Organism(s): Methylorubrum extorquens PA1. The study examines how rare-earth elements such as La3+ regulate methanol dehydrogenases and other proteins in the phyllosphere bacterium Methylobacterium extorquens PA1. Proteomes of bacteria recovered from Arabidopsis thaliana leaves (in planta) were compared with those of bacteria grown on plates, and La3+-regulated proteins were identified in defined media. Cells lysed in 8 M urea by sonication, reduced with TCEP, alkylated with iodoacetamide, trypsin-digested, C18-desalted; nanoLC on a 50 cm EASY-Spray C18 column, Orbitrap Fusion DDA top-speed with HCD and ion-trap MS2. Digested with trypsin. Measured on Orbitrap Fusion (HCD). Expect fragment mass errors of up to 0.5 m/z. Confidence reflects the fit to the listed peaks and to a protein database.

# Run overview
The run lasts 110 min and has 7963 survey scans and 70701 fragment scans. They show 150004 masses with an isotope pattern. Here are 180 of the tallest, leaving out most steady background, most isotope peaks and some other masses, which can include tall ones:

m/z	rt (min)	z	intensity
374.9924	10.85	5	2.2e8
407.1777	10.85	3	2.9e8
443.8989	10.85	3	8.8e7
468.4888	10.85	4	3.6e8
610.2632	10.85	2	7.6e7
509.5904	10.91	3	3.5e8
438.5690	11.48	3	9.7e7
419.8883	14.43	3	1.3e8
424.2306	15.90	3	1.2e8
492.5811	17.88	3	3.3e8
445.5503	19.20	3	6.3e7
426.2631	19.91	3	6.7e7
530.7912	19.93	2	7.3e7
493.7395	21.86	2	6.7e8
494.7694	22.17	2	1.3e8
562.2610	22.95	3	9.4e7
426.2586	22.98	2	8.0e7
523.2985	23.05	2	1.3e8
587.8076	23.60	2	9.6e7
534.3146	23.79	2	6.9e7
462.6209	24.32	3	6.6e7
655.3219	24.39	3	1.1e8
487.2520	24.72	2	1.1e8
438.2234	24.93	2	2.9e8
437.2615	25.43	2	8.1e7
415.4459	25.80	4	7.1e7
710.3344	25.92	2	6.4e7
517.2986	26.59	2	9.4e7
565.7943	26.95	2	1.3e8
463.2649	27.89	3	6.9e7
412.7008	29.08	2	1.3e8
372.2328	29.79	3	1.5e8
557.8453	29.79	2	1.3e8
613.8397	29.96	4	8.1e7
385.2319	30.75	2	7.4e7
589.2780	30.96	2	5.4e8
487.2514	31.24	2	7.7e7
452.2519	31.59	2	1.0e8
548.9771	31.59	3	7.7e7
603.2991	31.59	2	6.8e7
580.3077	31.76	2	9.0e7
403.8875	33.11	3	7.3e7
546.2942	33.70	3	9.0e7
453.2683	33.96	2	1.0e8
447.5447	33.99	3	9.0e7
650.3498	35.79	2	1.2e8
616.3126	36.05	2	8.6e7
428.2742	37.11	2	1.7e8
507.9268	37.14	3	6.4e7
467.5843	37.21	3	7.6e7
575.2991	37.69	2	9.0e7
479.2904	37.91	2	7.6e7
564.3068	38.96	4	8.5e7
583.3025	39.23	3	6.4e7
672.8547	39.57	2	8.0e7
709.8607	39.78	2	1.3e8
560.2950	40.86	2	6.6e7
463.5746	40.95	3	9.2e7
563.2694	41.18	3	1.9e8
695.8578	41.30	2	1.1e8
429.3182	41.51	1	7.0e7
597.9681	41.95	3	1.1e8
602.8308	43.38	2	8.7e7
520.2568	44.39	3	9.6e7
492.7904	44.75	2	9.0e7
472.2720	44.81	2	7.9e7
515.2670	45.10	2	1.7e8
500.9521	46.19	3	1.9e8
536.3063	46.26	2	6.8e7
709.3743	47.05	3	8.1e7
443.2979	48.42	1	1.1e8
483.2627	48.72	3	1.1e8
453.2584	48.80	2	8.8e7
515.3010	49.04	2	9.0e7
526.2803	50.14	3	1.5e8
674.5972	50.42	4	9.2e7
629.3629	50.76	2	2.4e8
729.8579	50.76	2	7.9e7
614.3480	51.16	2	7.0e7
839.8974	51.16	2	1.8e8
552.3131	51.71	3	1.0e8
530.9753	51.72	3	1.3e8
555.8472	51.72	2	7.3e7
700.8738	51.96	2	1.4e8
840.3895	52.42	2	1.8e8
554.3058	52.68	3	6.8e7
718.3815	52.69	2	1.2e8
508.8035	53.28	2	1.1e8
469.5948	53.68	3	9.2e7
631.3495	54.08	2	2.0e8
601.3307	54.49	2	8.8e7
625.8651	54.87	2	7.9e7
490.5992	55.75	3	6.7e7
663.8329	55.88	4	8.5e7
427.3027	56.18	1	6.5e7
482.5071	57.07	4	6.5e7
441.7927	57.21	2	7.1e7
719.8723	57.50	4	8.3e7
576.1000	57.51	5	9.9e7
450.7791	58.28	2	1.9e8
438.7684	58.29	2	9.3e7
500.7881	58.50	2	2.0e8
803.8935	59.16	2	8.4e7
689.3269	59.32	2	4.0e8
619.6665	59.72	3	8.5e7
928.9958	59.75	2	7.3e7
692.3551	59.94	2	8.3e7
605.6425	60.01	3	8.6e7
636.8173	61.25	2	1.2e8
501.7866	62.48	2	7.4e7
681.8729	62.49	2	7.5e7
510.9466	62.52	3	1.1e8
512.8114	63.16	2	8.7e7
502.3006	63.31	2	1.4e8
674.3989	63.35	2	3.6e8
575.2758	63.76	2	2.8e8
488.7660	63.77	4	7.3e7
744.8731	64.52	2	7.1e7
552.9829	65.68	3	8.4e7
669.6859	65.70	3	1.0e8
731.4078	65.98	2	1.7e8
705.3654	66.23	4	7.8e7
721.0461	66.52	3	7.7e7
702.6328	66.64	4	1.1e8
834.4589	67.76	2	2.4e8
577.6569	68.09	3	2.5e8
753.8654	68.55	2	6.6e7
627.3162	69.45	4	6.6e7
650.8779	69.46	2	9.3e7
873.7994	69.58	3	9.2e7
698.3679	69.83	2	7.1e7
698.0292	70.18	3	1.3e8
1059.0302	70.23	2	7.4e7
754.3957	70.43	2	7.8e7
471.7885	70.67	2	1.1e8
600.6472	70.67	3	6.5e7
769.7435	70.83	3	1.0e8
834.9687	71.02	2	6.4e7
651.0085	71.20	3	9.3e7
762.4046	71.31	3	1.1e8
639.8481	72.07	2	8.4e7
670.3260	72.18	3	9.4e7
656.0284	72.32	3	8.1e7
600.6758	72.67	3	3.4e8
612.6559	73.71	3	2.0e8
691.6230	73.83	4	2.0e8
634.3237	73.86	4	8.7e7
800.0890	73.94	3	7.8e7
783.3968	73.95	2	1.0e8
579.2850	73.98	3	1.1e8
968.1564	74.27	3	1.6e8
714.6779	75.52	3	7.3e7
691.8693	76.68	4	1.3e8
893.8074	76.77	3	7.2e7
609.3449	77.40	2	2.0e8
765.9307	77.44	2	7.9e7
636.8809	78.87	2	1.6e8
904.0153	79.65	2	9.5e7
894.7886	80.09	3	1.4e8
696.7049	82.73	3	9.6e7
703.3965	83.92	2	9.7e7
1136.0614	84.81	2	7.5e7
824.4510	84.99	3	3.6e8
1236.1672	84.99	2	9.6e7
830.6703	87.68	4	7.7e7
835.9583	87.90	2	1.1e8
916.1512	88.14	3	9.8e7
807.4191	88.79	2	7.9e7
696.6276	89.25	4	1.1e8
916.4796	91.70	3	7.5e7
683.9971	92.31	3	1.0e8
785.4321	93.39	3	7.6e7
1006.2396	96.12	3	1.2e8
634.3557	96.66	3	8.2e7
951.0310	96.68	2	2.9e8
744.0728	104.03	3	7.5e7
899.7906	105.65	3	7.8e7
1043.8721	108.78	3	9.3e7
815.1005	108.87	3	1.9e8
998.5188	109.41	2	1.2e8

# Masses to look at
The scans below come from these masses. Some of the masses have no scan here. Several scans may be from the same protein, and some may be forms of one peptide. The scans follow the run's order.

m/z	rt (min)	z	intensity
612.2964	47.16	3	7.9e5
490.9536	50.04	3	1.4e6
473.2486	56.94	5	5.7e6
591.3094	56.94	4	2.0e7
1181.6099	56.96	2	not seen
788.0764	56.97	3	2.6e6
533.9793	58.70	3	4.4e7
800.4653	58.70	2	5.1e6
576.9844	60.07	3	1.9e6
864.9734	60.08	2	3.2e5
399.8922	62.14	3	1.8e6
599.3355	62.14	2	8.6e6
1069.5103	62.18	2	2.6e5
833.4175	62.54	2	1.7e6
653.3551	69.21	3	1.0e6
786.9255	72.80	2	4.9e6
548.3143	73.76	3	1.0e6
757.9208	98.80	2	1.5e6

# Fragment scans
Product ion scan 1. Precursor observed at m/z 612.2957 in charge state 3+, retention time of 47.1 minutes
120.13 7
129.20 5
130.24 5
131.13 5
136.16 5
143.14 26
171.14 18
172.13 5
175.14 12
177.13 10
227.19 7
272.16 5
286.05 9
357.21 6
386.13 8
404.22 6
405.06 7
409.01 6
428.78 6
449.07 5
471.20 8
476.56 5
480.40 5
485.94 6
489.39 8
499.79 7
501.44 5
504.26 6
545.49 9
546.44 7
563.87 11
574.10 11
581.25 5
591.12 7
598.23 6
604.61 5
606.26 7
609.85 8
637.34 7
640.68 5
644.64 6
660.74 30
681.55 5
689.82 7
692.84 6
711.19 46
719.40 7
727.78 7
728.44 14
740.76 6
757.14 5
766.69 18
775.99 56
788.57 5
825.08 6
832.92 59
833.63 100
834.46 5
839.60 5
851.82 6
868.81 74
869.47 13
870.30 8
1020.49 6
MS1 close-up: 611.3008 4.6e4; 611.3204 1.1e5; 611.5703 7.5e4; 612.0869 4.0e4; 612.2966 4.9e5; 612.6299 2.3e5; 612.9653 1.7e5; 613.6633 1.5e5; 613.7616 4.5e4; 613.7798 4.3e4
Leading candidate: VADETTERPFAEWQR - 0.99
From: Lytic murein transglycosylase (KEC54_16970, A0AAX3WBG3, Methylorubrum extorquens)
Annotated peaks:
175.14	y1
489.39	y3
545.49	y8++
660.74	y10++
711.19	y11++
832.92	y13++
868.81	y14++
171.14	b2
286.05	b3
574.10	b10++
471.20	y3-H2O
728.44	b7-H2O
143.14	a2
766.69	b13++ or y12-H2O++
120.13	imm(F)

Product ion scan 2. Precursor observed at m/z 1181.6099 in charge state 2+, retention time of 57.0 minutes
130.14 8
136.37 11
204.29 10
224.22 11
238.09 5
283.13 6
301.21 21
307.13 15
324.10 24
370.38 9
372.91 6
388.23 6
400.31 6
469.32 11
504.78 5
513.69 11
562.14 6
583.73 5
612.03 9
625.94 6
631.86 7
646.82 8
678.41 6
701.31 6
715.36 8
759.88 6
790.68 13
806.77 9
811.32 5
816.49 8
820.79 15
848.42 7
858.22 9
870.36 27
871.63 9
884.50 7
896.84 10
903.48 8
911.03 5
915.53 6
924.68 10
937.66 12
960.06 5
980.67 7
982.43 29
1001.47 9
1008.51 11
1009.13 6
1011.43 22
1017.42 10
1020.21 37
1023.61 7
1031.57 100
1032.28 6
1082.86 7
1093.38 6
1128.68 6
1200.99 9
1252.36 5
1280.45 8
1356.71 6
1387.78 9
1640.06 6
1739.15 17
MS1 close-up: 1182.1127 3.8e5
Leading candidate: WHPGTNVGMGKDHTLFALVPGK - 0.90
From: Large ribosomal subunit protein bL27 (rpmA, A9VYM7, Methylorubrum extorquens)
Annotated peaks:
204.29	y2
301.21	y3
400.31	y4
513.69	y5
1082.86	y10
1020.21	y20++
324.10	b2
980.67	b9
1280.45	b12
759.88	b14++
816.49	b15++
1031.57	b19++
130.14	y1-NH3
283.13	y3-H2O

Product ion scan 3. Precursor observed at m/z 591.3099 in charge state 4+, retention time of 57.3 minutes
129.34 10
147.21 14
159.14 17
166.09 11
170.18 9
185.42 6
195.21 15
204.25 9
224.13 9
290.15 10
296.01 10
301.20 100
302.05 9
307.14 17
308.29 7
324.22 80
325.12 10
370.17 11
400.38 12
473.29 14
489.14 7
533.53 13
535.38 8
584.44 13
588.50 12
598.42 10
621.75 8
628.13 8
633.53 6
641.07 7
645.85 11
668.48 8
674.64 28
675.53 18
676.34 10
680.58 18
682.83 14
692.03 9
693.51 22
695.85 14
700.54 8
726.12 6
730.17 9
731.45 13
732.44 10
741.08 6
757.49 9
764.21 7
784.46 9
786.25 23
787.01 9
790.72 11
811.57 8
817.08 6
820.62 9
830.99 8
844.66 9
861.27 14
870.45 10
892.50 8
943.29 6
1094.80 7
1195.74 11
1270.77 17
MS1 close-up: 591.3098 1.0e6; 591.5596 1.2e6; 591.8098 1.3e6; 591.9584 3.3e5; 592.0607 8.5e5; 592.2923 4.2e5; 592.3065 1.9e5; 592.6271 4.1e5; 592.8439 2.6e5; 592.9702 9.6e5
Same neutral mass as scan 2, in a different charge state and at about the same time. Recurring here: that scan's b2, y2, y3 and y4.
Leading candidate: WHPGTNVGMGKDHTLFALVPGK - 0.99
From: Large ribosomal subunit protein bL27 (rpmA, A9VYM7, Methylorubrum extorquens)
Annotated peaks:
147.21	y1
204.25	y2
301.20	y3
400.38	y4
584.44	y6
731.45	y7
844.66	y8
692.03	y13++
757.49	y14++
786.25	y15++
892.50	y17++
943.29	y18++
680.58	y20+++
726.12	y21+++
324.22	b2
290.15	b5++
693.51	b6
641.07	b12++
700.54	b13-H2O++
473.29	y9++ or b13+++
159.14	imm(W)

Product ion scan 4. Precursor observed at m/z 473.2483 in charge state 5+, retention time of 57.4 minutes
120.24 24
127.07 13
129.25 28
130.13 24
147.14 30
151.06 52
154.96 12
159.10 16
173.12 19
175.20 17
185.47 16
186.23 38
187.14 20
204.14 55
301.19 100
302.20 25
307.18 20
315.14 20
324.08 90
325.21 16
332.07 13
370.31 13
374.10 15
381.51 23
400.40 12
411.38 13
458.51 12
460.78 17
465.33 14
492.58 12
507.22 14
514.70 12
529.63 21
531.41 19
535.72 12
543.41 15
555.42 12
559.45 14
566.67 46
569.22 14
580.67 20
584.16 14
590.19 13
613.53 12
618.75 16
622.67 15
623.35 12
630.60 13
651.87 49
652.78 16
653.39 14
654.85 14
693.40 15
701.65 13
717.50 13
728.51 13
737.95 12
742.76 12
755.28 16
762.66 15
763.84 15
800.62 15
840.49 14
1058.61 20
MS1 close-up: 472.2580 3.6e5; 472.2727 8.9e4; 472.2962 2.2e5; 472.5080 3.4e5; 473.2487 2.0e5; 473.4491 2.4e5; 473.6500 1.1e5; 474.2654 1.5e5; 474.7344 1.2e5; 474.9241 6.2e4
The same neutral mass as scan 2, in a different charge state and at about the same time. Recurring here: that scan's b2, y2, y3 and y4.
Leading candidate: WHPGTNVGMGKDHTLFALVPGK - 0.90
From: Large ribosomal subunit protein bL27 (rpmA, A9VYM7, Methylorubrum extorquens)
Annotated peaks:
147.14	y1
204.14	y2
301.19	y3
151.06	y3++
400.40	y4
324.08	b2
693.40	b6
186.23	y2-H2O
120.24	imm(F)
159.10	imm(W)

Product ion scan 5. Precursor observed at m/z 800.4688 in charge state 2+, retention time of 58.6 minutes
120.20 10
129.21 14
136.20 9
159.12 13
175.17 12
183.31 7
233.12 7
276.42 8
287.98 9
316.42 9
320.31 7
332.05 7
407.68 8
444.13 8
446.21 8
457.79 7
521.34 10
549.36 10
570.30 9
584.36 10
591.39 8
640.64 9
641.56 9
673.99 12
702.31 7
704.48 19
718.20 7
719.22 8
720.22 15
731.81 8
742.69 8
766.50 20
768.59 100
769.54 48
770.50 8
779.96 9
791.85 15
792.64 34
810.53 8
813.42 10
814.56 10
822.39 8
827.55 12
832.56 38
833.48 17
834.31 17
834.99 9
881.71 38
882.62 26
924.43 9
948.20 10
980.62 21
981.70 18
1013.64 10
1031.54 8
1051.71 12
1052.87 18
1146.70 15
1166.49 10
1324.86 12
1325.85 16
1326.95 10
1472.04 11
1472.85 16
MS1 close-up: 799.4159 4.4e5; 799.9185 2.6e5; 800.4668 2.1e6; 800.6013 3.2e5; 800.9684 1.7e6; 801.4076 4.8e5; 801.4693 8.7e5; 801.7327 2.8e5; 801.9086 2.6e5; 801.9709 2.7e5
Leading candidate: KFGSEAVIPGNIIVR - 0.99
From: Large ribosomal subunit protein bL27 (rpmA, A9VYM7, Methylorubrum extorquens)
Annotated peaks:
175.17	y1
768.59	y7
881.71	y8
980.62	y9
1051.71	y10
1324.86	y13
1472.04	y14
276.42	b2
549.36	b5
832.56	b8
702.31	b7-NH3
521.34	a5
791.85	prec-H2O++
120.20	imm(F)
769.54	y7 13C
833.48	b8 13C
882.62	y8 13C

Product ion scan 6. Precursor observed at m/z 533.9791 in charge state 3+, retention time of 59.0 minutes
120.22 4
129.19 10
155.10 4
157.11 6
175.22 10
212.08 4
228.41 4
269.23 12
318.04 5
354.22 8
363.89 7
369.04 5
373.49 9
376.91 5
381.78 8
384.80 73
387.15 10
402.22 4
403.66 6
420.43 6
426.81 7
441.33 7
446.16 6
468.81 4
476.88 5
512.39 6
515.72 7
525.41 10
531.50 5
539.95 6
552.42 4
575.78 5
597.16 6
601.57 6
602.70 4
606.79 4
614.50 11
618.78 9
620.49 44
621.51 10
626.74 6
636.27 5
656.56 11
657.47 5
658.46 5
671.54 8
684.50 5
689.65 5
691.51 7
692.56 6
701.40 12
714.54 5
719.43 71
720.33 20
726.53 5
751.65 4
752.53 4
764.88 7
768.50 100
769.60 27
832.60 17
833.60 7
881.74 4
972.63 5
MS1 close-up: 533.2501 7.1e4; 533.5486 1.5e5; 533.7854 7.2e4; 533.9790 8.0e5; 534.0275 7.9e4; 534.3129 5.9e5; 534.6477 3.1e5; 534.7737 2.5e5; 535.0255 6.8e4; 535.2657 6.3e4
Same neutral mass as scan 5, at another charge and at about the same time. The peaks in common include that scan's b8, y1, y7 and y8.
Leading candidate: KFGSEAVIPGNIIVR - 0.99
From: Large ribosomal subunit protein bL27 (rpmA, A9VYM7, Methylorubrum extorquens)
Annotated peaks:
175.22	y1
614.50	y5
671.54	y6
768.50	y7
384.80	y7++
881.74	y8
441.33	y8++
420.43	b4
620.49	b6
719.43	b7
832.60	b8
701.40	b7-H2O
120.22	imm(F)
621.51	b6 13C
720.33	b7 13C
769.60	y7 13C
833.60	b8 13C

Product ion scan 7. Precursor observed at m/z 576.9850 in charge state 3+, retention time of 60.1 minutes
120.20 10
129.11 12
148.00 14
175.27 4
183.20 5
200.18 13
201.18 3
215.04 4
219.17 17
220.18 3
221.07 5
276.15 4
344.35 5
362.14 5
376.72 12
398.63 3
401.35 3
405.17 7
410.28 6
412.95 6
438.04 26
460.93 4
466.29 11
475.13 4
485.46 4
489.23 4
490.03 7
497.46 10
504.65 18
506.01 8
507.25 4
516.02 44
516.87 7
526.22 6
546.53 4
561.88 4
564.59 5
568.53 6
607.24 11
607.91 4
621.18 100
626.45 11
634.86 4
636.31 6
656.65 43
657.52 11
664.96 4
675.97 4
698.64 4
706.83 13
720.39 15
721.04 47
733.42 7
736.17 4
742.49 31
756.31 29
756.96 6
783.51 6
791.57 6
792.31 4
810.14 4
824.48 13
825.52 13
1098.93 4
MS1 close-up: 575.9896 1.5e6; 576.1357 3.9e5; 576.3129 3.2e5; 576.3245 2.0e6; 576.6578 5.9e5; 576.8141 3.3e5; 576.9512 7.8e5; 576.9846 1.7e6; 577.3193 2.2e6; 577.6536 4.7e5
Leading candidate: RGRDFVTVVPLAQAAE - 0.99
From: Large ribosomal subunit protein bL27 (rpmA, A9VYM7, Methylorubrum extorquens)
Annotated peaks:
148.00	y1
219.17	y2
489.23	y5
466.29	b8++
516.02	b9++
564.59	b10++
376.72	b10+++
621.18	b11++
656.65	b12++
438.04	b12+++
720.39	b13++
756.31	b14++
504.65	b14+++
791.57	b15++
129.11	a1
120.20	imm(F)

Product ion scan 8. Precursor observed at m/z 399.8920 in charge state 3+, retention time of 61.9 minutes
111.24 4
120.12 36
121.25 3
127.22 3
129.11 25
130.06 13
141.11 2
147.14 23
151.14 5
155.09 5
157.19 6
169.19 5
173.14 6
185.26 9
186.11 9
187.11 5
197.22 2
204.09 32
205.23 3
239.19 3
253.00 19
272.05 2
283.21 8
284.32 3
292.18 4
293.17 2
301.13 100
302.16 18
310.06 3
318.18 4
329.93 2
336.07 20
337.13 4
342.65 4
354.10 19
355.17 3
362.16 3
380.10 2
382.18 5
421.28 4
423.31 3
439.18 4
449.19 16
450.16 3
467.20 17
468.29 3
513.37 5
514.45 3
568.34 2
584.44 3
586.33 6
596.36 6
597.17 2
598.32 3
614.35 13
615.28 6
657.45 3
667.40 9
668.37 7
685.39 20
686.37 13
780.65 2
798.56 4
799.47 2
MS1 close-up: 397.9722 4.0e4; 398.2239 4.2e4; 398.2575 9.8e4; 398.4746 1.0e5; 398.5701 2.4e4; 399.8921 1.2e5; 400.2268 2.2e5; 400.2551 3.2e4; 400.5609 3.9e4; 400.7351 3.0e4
Relative to scan 4, this peptide measures about 1164.55 Da lighter. Recurring here: scan 4's y1, y2 and y3.
Leading candidate: DHTLFALVPGK - 0.99
From: Large ribosomal subunit protein bL27 (rpmA, A9VYM7, Methylorubrum extorquens)
Annotated peaks:
147.14	y1
204.09	y2
301.13	y3
513.37	y5
584.44	y6
253.00	b2
354.10	b3
467.20	b4
614.35	b5
685.39	b6
129.11	y1-H2O
283.21	y3-H2O
382.18	y4-H2O
336.07	b3-H2O
449.19	b4-H2O or b8++
120.12	imm(F)
355.17	b3 13C
468.29	b4 13C
615.28	b5 13C

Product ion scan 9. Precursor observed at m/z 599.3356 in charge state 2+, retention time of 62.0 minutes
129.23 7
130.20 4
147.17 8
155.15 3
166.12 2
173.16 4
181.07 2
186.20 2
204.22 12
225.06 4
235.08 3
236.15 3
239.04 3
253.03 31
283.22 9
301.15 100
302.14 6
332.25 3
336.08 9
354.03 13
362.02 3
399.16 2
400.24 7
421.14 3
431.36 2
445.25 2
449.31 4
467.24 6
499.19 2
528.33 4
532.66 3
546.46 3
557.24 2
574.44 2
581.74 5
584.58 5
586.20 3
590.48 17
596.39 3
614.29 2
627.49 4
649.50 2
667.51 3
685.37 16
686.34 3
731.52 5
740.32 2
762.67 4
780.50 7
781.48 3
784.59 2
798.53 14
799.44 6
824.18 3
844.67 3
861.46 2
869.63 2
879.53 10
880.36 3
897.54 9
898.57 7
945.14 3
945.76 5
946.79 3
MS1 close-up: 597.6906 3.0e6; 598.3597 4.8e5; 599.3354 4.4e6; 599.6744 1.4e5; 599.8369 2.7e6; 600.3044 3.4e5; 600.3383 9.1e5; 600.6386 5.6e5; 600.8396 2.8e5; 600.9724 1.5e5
Same neutral mass as scan 8, at another charge and at about the same time. Recurring here: that scan's b2, b3, b4, b5, b6, y1, y2 and y3.
Leading candidate: DHTLFALVPGK - 0.99
From: Large ribosomal subunit protein bL27 (rpmA, A9VYM7, Methylorubrum extorquens)
Annotated peaks:
147.17	y1
204.22	y2
301.15	y3
400.24	y4
731.52	y7
844.67	y8
945.76	y9
253.03	b2
354.03	b3
467.24	b4
614.29	b5
685.37	b6
798.53	b7
897.54	b8
129.23	y1-H2O
186.20	y2-H2O
283.22	y3-H2O
235.08	b2-H2O
336.08	b3-H2O
449.31	b4-H2O
596.39	b5-H2O
667.51	b6-H2O
780.50	b7-H2O
879.53	b8-H2O
225.06	a2
590.48	prec-H2O++
686.34	b6 13C
781.48	b7-H2O 13C
799.44	b7 13C
880.36	b8-H2O 13C
898.57	b8 13C
946.79	y9 13C

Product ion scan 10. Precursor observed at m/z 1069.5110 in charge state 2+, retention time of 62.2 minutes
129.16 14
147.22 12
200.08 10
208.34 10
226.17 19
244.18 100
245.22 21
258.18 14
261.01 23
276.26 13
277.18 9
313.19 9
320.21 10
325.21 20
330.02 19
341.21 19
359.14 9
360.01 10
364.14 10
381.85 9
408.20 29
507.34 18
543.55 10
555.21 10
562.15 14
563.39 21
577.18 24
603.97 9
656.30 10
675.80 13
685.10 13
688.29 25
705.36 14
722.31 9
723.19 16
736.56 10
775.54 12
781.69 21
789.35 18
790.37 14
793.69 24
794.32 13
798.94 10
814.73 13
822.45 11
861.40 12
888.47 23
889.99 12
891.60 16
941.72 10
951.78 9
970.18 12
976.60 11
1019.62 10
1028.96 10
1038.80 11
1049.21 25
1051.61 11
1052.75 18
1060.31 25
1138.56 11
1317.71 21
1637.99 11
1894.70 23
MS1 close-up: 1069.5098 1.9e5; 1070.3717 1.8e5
Leading candidate: no peptide assigned

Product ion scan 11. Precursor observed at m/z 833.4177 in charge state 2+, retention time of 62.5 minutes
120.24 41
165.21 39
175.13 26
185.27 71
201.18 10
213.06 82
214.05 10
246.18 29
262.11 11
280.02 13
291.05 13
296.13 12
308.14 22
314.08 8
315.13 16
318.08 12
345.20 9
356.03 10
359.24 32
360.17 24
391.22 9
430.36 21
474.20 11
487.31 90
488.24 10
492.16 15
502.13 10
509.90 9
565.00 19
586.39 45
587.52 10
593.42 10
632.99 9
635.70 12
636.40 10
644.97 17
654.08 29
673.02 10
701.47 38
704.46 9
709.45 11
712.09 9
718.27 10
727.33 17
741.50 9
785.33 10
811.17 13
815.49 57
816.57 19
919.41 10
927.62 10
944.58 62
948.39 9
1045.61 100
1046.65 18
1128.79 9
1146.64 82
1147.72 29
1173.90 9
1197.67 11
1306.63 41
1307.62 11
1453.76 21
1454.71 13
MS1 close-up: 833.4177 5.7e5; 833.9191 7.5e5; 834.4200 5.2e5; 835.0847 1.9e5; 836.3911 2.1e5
Leading candidate: VLFC[Carbamidomethyl]TTENDVGAIAR - 0.99
From: Chemotaxis response regulator receiver (cheY, A0A1P8QWJ3, Methylorubrum extorquens)
Annotated peaks:
175.13	y1
246.18	y2
359.24	y3
430.36	y4
487.31	y5
586.39	y6
701.47	y7
815.49	y8
944.58	y9
1045.61	y10
1146.64	y11
1306.63	y12
654.08	y12++
1453.76	y13
727.33	y13++
213.06	b2
565.00	y11-H2O++
644.97	y12-H2O++
704.46	b6-H2O
948.39	b8-NH3
185.27	a2
593.42	a5
120.24	imm(F)
488.24	y5 13C
587.52	y6 13C
816.57	y8 13C
1046.65	y10 13C
1147.72	y11 13C
1454.71	y13 13C

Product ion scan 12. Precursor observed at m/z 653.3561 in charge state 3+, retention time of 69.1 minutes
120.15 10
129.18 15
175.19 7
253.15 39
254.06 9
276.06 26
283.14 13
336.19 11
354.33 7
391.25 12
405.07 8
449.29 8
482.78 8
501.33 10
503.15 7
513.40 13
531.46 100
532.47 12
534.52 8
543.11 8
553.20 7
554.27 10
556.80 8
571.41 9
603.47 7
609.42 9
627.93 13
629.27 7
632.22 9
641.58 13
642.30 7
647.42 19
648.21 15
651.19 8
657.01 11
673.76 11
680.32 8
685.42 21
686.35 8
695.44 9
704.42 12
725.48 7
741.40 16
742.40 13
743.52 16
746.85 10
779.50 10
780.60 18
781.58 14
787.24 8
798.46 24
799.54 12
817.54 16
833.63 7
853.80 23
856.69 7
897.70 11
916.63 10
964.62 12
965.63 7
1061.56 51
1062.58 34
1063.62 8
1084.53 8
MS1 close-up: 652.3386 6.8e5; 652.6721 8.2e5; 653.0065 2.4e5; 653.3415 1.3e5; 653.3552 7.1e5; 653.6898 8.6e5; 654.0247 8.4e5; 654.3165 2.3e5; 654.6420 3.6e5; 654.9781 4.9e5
Compared with scan 9, the neutral mass is about 760.39 Da heavier. The peaks in common include that scan's b2, b3, b6 and b7. Shifted by that mass: scan 9's y2 to 964.62 (y8 here), y3 to 1061.56 (y9 here).
Leading candidate: DHTLFALVPGKVQFETR - 0.99
From: Large ribosomal subunit protein bL27 (rpmA, A9VYM7, Methylorubrum extorquens)
Annotated peaks:
175.19	y1
276.06	y2
680.32	y5
779.50	y6
964.62	y8
482.78	y8++
1061.56	y9
531.46	y9++
746.85	y13++
853.80	y15++
253.15	b2
354.33	b3
685.42	b6
798.46	b7
336.19	b3-H2O
647.42	prec-H2O+++
120.15	imm(F)
686.35	b6 13C
799.54	b7 13C
965.63	y8 13C
1062.58	y9 13C

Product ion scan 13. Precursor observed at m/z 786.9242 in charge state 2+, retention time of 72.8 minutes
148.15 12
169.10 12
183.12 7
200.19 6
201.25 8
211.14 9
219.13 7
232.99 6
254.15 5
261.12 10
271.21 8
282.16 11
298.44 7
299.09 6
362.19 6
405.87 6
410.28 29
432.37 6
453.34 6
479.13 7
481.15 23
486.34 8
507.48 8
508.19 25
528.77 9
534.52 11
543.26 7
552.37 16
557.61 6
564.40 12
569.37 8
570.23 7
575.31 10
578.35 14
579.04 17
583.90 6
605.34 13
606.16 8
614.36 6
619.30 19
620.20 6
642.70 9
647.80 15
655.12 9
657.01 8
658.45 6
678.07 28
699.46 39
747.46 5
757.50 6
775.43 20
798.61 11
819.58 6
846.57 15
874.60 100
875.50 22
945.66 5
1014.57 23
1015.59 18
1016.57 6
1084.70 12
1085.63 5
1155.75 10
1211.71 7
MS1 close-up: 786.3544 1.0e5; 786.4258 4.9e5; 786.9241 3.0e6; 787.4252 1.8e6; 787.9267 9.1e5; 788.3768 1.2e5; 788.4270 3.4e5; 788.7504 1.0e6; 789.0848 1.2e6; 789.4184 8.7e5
Relative to scan 7, the neutral mass is about 156.10 Da lighter. Recurring here: scan 7's y1 and y2. Shifted by that mass, divided by the ion's charge: that scan's b10++ to 486.34 (b9++ here), b14++ to 678.07 (b13++ here).
Leading candidate: GRDFVTVVPLAQAAE - 0.99
From: Large ribosomal subunit protein bL27 (rpmA, A9VYM7, Methylorubrum extorquens)
Annotated peaks:
148.15	y1
219.13	y2
699.46	y7
798.61	y8
575.31	b5
775.43	b7
874.60	b8
486.34	b9++
1084.70	b10
1155.75	b11
678.07	b13++
201.25	y2-H2O
658.45	b6-H2O
757.50	b7-H2O
747.46	a7
846.57	a8
875.50	b8 13C
1085.63	b10 13C

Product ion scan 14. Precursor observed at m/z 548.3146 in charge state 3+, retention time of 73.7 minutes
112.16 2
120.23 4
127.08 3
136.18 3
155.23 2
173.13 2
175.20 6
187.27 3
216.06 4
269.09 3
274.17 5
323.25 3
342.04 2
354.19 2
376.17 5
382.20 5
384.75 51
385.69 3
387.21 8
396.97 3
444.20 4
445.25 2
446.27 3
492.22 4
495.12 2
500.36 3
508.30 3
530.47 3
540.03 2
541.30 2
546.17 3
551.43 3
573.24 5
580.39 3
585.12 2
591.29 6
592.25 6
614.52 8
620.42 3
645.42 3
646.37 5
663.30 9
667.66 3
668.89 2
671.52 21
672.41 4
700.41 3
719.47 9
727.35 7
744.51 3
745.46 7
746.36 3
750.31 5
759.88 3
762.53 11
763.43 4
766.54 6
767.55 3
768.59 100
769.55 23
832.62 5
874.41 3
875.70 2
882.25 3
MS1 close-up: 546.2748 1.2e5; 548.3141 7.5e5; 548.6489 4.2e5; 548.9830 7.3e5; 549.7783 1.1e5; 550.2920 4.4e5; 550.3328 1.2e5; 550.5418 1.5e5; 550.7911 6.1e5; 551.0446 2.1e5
Relative to scan 5, the neutral mass is about 43.00 Da heavier. Shared peaks include that scan's y1 and y7. Moved by the same mass: that scan's b5 to 592.25.
Leading candidate: [Carbamyl]-KFGSEAVIPGNIIVR - 0.70; K[Carbamyl]FGSEAVIPGNIIVR - 0.15
Localization is not certain.
From: Large ribosomal subunit protein bL27 (rpmA, A9VYM7, Methylorubrum extorquens)
Annotated peaks (best match):
175.20	y1
274.17	y2
387.21	y3
500.36	y4
614.52	y5
671.52	y6
768.59	y7
384.75	y7++
592.25	b5
663.30	b6
762.53	b7
120.23	imm(F)
672.41	y6 13C
763.43	b7 13C
769.55	y7 13C

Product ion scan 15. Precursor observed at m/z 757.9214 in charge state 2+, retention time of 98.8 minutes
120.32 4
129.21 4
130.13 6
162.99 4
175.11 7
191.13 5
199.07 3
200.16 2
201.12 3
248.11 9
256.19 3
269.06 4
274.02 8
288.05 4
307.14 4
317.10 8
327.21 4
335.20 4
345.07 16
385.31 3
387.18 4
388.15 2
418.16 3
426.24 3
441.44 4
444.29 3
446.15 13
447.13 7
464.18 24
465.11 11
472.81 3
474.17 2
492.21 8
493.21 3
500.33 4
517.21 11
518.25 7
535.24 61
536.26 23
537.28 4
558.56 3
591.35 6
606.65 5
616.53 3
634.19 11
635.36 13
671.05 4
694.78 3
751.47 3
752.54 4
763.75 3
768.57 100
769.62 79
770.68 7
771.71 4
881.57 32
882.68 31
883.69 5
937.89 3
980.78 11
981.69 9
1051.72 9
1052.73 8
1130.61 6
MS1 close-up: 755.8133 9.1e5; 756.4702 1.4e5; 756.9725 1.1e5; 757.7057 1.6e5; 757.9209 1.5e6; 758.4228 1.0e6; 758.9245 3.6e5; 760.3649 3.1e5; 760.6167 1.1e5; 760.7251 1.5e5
Relative to scan 6, the neutral mass is about 85.09 Da lighter. Shared peaks include that scan's y1, y7, y8 and y8++. Shifted by that mass: that scan's b4 to 335.20 (b3 here), b6 to 535.24 (b5 here), b7 to 634.19 (b6 here).
Leading candidate: [Carbamyl]-FGSEAVIPGNIIVR - 0.90
From: Large ribosomal subunit protein bL27 (rpmA, A9VYM7, Methylorubrum extorquens)
Annotated peaks:
175.11	y1
387.18	y3
500.33	y4
768.57	y7
881.57	y8
441.44	y8++
980.78	y9
1051.72	y10
191.13	b1
248.11	b2
335.20	b3
464.18	b4
535.24	b5
634.19	b6
256.19	y2-H2O
751.47	y7-NH3
317.10	b3-H2O
446.15	b4-H2O
517.21	b5-H2O
307.14	a3
536.26	b5 13C
981.69	y9 13C

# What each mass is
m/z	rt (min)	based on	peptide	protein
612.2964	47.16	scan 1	VADETTERPFAEWQR	Lytic murein transglycosylase (A0AAX3WBG3)
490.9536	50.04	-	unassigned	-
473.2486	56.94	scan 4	WHPGTNVGMGKDHTLFALVPGK	rpmA
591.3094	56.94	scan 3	WHPGTNVGMGKDHTLFALVPGK	rpmA
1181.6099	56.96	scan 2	WHPGTNVGMGKDHTLFALVPGK	rpmA
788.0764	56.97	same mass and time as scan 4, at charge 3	WHPGTNVGMGKDHTLFALVPGK	rpmA
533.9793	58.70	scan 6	KFGSEAVIPGNIIVR	rpmA
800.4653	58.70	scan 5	KFGSEAVIPGNIIVR	rpmA
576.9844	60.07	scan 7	RGRDFVTVVPLAQAAE	rpmA
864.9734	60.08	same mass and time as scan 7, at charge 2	RGRDFVTVVPLAQAAE	rpmA
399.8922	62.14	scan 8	DHTLFALVPGK	rpmA
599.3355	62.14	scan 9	DHTLFALVPGK	rpmA
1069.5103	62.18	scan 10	unassigned	-
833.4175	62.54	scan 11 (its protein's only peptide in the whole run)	VLFC[Carbamidomethyl]TTENDVGAIAR	cheY (rests on one peptide)
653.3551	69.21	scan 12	DHTLFALVPGKVQFETR	rpmA
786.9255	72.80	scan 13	GRDFVTVVPLAQAAE	rpmA
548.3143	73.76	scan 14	[Carbamyl]-KFGSEAVIPGNIIVR (site uncertain)	rpmA
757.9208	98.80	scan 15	[Carbamyl]-FGSEAVIPGNIIVR	rpmA

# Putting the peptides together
- Scans 2, 3, 4, 5, 6, 7, 8, 9, 12, 13, 14 and 15: 7 peptides of Large ribosomal subunit protein bL27 (rpmA, A9VYM7, Methylorubrum extorquens). These scans cover residues 25-39 and 45-88 of its 88 residues.